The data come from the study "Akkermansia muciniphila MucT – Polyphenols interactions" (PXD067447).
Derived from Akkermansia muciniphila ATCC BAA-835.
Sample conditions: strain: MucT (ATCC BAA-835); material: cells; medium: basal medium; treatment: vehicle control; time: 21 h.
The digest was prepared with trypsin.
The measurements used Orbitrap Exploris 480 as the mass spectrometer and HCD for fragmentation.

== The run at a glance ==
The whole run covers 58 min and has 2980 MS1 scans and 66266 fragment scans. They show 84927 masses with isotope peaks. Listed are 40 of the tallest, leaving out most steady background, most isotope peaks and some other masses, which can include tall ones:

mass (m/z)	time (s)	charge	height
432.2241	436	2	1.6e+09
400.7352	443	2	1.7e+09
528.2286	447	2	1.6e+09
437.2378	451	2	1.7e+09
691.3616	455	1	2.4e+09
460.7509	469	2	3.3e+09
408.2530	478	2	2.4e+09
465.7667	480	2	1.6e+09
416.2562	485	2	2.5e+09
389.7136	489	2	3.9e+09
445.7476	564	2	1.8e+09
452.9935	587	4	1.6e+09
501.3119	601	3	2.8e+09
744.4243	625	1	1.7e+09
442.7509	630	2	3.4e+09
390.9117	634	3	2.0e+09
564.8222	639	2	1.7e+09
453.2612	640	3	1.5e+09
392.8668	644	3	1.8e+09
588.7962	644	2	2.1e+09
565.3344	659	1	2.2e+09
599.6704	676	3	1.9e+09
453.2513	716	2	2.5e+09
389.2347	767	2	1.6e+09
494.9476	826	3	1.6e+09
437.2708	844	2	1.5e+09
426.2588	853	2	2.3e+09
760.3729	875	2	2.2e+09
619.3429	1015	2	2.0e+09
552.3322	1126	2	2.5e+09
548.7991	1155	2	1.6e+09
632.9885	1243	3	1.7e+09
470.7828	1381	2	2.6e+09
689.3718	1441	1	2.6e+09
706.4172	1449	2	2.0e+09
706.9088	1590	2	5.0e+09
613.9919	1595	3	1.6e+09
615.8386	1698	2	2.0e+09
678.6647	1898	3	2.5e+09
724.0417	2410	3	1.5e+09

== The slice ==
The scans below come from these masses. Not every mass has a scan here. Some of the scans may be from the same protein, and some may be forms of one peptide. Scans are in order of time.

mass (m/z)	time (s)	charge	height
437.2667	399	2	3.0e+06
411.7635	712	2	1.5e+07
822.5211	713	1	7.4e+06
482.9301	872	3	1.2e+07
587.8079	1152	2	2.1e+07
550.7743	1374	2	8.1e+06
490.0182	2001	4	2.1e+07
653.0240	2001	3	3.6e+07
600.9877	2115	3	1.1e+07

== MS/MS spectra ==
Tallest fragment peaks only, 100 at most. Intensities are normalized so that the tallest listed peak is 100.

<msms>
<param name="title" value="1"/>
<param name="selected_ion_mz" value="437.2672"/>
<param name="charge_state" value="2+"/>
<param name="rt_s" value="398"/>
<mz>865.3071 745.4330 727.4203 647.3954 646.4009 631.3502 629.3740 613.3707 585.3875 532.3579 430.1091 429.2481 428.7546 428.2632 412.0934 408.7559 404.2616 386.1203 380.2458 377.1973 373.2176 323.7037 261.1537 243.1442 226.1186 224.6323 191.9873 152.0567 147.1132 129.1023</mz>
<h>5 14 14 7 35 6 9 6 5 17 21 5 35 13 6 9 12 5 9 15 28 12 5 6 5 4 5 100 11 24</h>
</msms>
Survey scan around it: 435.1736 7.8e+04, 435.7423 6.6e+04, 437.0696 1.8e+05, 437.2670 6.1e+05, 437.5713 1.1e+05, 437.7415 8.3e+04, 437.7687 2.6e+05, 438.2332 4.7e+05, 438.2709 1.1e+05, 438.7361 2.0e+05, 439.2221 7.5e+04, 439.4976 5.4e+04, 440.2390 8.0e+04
Peptide: unidentified

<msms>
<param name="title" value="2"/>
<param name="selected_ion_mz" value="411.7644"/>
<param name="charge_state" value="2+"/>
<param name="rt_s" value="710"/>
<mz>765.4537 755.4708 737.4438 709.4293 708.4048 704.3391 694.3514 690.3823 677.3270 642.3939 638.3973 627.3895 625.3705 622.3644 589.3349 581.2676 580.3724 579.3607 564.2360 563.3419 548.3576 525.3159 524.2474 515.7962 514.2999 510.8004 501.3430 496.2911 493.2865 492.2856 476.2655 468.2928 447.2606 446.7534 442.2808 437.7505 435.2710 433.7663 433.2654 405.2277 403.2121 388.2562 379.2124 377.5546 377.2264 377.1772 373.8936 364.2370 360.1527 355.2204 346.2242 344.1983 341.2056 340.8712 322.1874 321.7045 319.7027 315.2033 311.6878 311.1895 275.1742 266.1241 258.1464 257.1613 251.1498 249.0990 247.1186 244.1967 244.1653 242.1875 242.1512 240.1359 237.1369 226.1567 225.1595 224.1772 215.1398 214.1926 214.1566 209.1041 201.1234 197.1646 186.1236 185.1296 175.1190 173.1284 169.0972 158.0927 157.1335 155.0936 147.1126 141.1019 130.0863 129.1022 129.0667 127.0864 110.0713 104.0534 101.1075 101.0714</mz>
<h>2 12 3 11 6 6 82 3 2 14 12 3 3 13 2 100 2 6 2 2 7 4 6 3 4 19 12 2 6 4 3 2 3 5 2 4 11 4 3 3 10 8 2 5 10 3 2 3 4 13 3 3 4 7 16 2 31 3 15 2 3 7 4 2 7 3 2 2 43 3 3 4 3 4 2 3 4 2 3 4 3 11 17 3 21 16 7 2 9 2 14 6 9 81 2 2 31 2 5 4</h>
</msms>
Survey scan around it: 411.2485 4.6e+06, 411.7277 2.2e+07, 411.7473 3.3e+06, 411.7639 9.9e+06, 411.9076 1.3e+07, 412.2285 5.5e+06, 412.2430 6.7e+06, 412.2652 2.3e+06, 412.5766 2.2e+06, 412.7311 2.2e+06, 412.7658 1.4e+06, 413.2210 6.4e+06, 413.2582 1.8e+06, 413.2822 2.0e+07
Peptide: LAHLLQK - 0.99
Peak identities:
mz,ion
101.0714,immonium Q
101.1075,immonium K
110.0713,immonium H
129.1022,y(1)-H2O
130.0863,y(1)-NH3
147.1126,y(1)
157.1335,a(2)
185.1296,b(2)
257.1613,y(2)-H2O
258.1464,y(2)-NH3
275.1742,y(2)
311.1895,y(5)-NH3++
319.7027,y(5)++
322.1874,b(3)
355.2204,y(6)++
364.2370,HLL internal
388.2562,y(3)
435.2710,b(4)
501.3430,y(4)
548.3576,b(5)
638.3973,y(5)
709.4293,y(6)

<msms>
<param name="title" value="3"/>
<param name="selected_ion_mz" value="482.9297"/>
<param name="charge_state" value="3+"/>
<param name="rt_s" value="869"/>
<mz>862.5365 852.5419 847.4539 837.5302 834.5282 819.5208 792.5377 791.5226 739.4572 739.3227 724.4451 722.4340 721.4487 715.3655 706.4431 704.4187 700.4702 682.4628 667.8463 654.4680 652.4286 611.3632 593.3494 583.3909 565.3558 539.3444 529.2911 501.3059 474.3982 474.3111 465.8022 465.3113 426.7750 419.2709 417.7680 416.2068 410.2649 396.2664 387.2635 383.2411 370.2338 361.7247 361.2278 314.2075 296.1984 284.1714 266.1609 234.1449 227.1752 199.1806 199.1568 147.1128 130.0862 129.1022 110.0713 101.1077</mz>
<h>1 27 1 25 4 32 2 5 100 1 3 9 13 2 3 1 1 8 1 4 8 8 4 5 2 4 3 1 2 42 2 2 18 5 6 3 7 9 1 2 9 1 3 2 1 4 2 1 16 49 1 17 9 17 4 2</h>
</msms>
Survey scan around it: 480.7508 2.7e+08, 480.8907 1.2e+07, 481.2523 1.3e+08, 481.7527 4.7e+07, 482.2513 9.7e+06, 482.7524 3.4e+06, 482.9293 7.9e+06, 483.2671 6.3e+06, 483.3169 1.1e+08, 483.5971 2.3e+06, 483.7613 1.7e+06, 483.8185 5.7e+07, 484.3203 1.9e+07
Peptide: RAMGIADQLKESK - 0.90
Peak identities:
mz,ion
101.1077,immonium K
129.1022,y(1)-H2O
130.0862,y(1)-NH3
147.1128,y(1)
234.1449,y(2)
416.2068,b(4)
529.2911,b(5)
847.4539,y(7)
Likely interfering peptide: LLSLRVHK, charge 2, m/z 483.32; its peaks: b(2) 227.1752, y(2) 284.1714, b(3) 314.2075, y(3) 383.2411, y(4) 539.3444, b(5) 583.3909, y(5) 652.4286, b(6) 682.4628, y(6) 739.4572, b(7) 819.5208, y(7) 852.5419

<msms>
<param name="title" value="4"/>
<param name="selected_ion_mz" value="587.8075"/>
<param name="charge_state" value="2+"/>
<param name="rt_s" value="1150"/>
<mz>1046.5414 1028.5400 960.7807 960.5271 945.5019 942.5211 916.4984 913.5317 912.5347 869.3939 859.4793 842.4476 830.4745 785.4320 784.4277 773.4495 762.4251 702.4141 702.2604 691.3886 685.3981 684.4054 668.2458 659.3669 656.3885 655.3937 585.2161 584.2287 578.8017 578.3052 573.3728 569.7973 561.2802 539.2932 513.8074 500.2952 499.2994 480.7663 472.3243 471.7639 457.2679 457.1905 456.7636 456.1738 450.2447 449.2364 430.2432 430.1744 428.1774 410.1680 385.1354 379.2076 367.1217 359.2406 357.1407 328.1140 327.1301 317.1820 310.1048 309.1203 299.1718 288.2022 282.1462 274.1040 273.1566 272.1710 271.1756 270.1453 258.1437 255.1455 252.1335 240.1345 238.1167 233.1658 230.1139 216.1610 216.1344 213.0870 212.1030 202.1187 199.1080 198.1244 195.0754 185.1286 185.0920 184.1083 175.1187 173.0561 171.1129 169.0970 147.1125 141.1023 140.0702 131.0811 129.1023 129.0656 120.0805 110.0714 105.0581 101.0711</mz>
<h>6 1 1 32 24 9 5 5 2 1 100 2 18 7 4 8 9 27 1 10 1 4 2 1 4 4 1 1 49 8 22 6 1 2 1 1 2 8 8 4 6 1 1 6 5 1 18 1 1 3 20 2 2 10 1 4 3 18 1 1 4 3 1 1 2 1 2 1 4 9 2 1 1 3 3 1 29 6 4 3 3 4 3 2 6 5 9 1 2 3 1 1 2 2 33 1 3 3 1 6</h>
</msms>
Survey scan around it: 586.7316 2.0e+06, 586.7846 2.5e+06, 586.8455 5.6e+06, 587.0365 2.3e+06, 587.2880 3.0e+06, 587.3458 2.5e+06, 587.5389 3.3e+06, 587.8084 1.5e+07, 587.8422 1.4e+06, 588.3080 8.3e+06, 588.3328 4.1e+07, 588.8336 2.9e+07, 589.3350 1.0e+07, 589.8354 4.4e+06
Peptide: QTDGAETIALR - 0.99
Peak identities:
mz,ion
101.0711,a(1)
175.1187,y(1)
202.1187,a(2)
212.1030,b(2)-H2O
213.0870,b(2)-NH3
230.1139,b(2)
271.1756,y(2)-NH3
274.1040,TDG internal
288.2022,y(2)
327.1301,b(3)-H2O
328.1140,b(3)-NH3
359.2406,y(3)
385.1354,b(4)-NH3
456.1738,b(5)-NH3
472.3243,y(4)
573.3728,y(5)
578.8017,p-H2O++
584.2287,b(6)-H2O
585.2161,b(6)-NH3
684.4054,y(6)-H2O
702.4141,y(6)
773.4495,y(7)
830.4745,y(8)
869.3939,b(9)-H2O
945.5019,y(9)
1028.5400,y(10)-H2O
1046.5414,y(10)
Likely interfering peptide: SKTPALQAFGR, charge 2, m/z 588.33; its peaks: b(2) 216.1344, b(3) 317.1820, y(3) 379.2076, y(4) 450.2447, y(5) 578.3052, y(6) 691.3886, y(7) 762.4251, y(8) 859.4793, y(9) 960.5271

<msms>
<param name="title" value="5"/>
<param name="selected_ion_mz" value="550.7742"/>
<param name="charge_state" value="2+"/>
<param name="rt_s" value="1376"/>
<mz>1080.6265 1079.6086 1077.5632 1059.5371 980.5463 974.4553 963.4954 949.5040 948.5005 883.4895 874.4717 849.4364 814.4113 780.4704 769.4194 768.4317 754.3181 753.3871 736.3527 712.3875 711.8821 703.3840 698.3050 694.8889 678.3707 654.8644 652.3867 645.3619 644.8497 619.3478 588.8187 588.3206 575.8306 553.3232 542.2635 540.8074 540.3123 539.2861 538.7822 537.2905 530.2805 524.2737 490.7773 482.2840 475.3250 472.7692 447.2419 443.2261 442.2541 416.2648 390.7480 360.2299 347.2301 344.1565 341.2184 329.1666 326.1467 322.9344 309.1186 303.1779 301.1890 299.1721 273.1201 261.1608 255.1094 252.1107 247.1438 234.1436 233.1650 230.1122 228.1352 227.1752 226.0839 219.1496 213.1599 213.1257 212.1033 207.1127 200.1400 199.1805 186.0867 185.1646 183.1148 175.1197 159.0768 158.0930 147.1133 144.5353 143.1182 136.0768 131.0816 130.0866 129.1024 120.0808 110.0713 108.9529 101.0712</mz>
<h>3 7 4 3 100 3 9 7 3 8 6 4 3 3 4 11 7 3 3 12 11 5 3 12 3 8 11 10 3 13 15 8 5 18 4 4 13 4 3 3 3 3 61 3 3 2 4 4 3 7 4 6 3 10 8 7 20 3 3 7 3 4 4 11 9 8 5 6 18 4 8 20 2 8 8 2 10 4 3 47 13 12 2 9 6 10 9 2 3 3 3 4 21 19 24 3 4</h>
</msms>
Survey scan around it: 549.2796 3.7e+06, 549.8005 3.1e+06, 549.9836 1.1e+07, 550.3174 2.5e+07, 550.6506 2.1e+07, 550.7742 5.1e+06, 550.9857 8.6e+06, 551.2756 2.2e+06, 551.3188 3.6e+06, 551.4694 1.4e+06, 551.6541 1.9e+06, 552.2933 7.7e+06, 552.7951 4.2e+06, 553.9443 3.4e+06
Peptide: HNLMEELSK - 0.90
Peak identities:
mz,ion
110.0713,immonium H
129.1024,y(1)-H2O
130.0866,y(1)-NH3
147.1133,y(1)
234.1436,y(2)
252.1107,b(2)
347.2301,y(3)
542.2635,p-NH3++
736.3527,y(6)
754.3181,b(6)
849.4364,y(7)
963.4954,y(8)
Likely interfering peptide: LLNASAVPCKVHLGAR, charge 3, m/z 550.32; its peaks: y(1) 175.1197, b(2) 227.1752, y(3) 303.1779, b(3) 341.2184, y(4) 416.2648, y(5) 553.3232, y(6) 652.3867, y(8) 883.4895, y(9) 980.5463, y(10) 1079.6086

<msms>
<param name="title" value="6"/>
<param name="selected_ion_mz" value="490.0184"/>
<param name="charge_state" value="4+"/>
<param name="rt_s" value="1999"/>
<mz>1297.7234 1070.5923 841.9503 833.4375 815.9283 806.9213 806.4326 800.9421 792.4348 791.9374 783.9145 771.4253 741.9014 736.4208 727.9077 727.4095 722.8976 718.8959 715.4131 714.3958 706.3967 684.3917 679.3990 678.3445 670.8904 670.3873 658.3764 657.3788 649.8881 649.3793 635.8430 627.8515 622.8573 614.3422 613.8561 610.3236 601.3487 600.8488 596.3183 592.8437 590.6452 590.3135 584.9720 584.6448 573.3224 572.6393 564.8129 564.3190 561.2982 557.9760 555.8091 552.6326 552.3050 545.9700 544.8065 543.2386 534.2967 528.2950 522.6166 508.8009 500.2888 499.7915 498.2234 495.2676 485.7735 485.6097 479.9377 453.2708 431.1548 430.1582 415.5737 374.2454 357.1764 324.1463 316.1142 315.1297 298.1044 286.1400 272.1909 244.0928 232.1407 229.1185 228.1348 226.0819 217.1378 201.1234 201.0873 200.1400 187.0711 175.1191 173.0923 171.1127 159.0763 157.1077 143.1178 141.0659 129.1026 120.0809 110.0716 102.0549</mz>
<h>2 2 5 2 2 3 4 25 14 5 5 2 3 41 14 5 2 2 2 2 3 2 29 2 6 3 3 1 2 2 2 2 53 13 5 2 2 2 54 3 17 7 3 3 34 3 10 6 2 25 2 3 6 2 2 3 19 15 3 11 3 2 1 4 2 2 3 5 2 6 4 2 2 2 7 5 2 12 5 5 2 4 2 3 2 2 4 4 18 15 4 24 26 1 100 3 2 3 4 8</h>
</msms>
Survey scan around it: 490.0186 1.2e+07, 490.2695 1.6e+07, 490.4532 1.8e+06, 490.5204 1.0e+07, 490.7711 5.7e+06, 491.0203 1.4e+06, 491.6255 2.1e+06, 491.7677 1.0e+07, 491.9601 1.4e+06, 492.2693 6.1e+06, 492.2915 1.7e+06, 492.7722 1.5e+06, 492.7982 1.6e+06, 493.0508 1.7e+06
Peptide: GLDAENLVESTREVLRR - 0.99
Peak identities:
mz,ion
102.0549,immonium E
143.1178,a(2)
157.1077,y(1)-H2O
159.0763,DA-CO internal
171.1127,b(2)
173.0923,AE-CO internal
175.1191,y(1)
187.0711,DA internal
200.1400,NL-CO internal
201.0873,AE internal
201.1234,LD-CO internal
226.0819,EN-H2O internal
228.1348,NL internal
229.1185,LD internal
244.0928,EN internal
272.1909,y(4)++
286.1400,b(3)
298.1044,DAE-H2O internal
315.1297,AEN internal
316.1142,DAE internal
357.1764,b(4)
415.5737,y(10)+++
430.1582,DAEN internal
453.2708,y(11)+++
499.7915,y(8)-H2O++
500.2888,y(8)-NH3++
508.8009,y(8)++
534.2967,y(13)+++
557.9760,y(14)+++
564.3190,y(9)-H2O++
564.8129,y(9)-NH3++
573.3224,y(9)++
596.3183,y(15)+++
613.8561,y(10)-H2O++
614.3422,y(10)-NH3++
622.8573,y(10)++
670.3873,y(11)-H2O++
670.8904,y(11)-NH3++
679.3990,y(11)++
727.4095,y(12)-H2O++
727.9077,y(12)-NH3++
736.4208,y(12)++
791.9374,y(13)-H2O++
792.4348,y(13)-NH3++
800.9421,y(13)++

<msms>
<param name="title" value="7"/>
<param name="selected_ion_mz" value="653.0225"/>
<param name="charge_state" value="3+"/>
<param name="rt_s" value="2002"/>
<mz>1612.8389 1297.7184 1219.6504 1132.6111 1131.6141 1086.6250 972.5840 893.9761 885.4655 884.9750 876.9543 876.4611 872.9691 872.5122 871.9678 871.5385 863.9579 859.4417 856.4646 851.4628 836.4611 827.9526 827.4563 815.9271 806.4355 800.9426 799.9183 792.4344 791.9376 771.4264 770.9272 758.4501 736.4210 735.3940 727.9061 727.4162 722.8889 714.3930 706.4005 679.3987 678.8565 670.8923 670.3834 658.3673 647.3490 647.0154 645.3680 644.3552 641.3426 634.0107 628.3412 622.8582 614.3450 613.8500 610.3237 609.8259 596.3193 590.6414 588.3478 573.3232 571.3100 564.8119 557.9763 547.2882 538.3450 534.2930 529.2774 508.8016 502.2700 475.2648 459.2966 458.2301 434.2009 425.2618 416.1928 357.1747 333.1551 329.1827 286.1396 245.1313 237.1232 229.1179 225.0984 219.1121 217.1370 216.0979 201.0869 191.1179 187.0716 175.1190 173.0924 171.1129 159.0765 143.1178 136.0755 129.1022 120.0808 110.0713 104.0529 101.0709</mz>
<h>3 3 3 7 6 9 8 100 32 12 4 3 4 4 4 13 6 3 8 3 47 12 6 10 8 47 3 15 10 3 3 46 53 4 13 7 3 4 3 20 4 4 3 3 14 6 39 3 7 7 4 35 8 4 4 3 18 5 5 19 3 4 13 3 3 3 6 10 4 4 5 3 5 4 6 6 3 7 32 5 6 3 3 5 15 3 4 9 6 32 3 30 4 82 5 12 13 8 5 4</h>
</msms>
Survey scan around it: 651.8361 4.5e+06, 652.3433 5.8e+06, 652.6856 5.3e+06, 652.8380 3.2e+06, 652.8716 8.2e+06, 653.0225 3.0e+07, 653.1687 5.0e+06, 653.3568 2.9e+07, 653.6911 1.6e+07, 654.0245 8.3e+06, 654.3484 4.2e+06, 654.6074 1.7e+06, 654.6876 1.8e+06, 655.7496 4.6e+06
Same neutral mass as scan 6, at another charge and at about the same time. Recurring here: that scan's y(8)++, y(9)++, y(10)++, y(11)++, y(12)++, y(13)++, y(14)+++ and y(15)+++.
Peptide: GLDAENLVESTREVLRR - 0.99
Peak identities:
mz,ion
143.1178,a(2)
159.0765,DA-CO internal
171.1129,b(2)
173.0924,AE-CO internal
175.1190,y(1)
187.0716,DA internal
201.0869,AE internal
229.1179,LD internal
286.1396,b(3)
329.1827,a(4)
357.1747,b(4)
508.8016,y(8)++
557.9763,y(14)+++
564.8119,y(9)-NH3++
573.3232,y(9)++
596.3193,y(15)+++
613.8500,y(10)-H2O++
614.3450,y(10)-NH3++
622.8582,y(10)++
634.0107,y(16)+++
647.0154,p-H2O+++
647.3490,p-NH3+++
670.8923,y(11)-NH3++
679.3987,y(11)++
727.4162,y(12)-H2O++
727.9061,y(12)-NH3++
736.4210,y(12)++
791.9376,y(13)-H2O++
792.4344,y(13)-NH3++
800.9426,y(13)++
827.4563,y(14)-H2O++
827.9526,y(14)-NH3++
836.4611,y(14)++
884.9750,y(15)-H2O++
885.4655,y(15)-NH3++
893.9761,y(15)++

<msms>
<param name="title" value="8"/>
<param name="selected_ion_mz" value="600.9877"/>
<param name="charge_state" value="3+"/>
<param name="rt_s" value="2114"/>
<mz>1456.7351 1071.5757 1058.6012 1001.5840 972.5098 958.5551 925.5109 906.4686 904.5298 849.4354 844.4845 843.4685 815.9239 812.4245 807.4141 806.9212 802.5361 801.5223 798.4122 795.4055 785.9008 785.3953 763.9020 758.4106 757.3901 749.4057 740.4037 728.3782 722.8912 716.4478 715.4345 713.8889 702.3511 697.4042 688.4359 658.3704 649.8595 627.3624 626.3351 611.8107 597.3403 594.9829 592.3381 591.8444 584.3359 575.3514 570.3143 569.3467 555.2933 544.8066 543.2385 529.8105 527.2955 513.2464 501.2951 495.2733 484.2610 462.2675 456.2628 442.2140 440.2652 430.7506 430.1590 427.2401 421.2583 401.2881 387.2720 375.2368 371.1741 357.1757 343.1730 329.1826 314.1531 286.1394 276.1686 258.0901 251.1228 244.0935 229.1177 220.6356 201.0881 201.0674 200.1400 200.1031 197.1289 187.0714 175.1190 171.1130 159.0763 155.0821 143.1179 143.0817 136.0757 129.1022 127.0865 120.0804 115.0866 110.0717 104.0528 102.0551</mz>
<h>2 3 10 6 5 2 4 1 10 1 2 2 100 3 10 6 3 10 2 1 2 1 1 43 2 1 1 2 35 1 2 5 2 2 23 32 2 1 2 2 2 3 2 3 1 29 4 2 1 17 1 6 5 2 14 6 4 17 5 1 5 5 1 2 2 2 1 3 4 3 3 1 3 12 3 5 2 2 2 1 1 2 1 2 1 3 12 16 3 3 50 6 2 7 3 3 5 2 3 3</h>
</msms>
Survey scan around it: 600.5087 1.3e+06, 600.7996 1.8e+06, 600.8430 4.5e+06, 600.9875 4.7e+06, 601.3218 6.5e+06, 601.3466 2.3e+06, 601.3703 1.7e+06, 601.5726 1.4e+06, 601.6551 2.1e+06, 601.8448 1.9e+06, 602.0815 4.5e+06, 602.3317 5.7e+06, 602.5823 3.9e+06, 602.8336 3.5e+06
Compared with scan 6, this peptide measures about 156.10 Da lighter. Shared peaks include scan 6's b(2), b(3), b(4) and y(1). Shifted by that mass, divided by the ion's charge: scan 6's y(8)++ to 430.7506 (y(7)++ here), y(9)++ to 495.2733 (y(8)++ here), y(10)++ to 544.8066 (y(9)++ here), y(12)++ to 658.3704 (y(11)++ here), y(13)++ to 722.8912 (y(12)++ here).
Peptide: GLDAENLVESTREVLR - 0.99
Peak identities:
mz,ion
102.0551,immonium E
143.1179,a(2)
159.0763,DA-CO internal
171.1130,b(2)
175.1190,y(1)
187.0714,DA internal
201.0881,AE internal
229.1177,LD internal
244.0935,EN internal
286.1394,b(3)
329.1826,a(4)
357.1757,b(4)
387.2720,y(3)
430.1590,DAEN internal
430.7506,y(7)++
495.2733,y(8)++
544.8066,y(9)++
592.3381,y(10)-H2O++
594.9829,p-H2O+++
649.8595,y(11)-NH3++
658.3704,y(11)++
713.8889,y(12)-H2O++
722.8912,y(12)++
749.4057,y(13)-H2O++
758.4106,y(13)++
806.9212,y(14)-H2O++
807.4141,y(14)-NH3++
815.9239,y(14)++
843.4685,y(7)-NH3
972.5098,y(8)-NH3
1071.5757,y(9)-NH3
Likely interfering peptide: AAGPCLLLSVTR, charge 2, m/z 600.84; its peaks: b(2) 143.0817, b(3) 200.1031, y(2) 276.1686, y(3) 375.2368, y(4) 462.2675, b(6) 513.2464, y(5) 575.3514, b(7) 626.3351, y(6) 688.4359, y(7) 801.5223, y(8) 904.5298, y(9) 1001.5840, y(10) 1058.6012

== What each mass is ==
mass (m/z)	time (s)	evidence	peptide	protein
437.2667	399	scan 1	no label	-
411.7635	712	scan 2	LAHLLQK	Signal recognition particle-docking protein FtsY (B2UNF1)
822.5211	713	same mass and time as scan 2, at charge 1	LAHLLQK	Signal recognition particle-docking protein FtsY (B2UNF1)
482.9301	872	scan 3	RAMGIADQLKESK	Signal recognition particle-docking protein FtsY (B2UNF1)
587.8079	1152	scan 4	QTDGAETIALR	Guanylate kinase (B2UL38)
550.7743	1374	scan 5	HNLMEELSK	Signal recognition particle-docking protein FtsY (B2UNF1)
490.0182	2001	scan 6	GLDAENLVESTREVLRR	Signal recognition particle-docking protein FtsY (B2UNF1)
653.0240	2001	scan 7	GLDAENLVESTREVLRR	Signal recognition particle-docking protein FtsY (B2UNF1)
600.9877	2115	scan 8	GLDAENLVESTREVLR	Signal recognition particle-docking protein FtsY (B2UNF1)

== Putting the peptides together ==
- Scans 2, 3, 5, 6, 7 and 8: 5 peptides of Signal recognition particle-docking protein FtsY (Amuc_0425, B2UNF1). These scans cover residues 36-65, 102-108 and 180-188 of its 282 residues.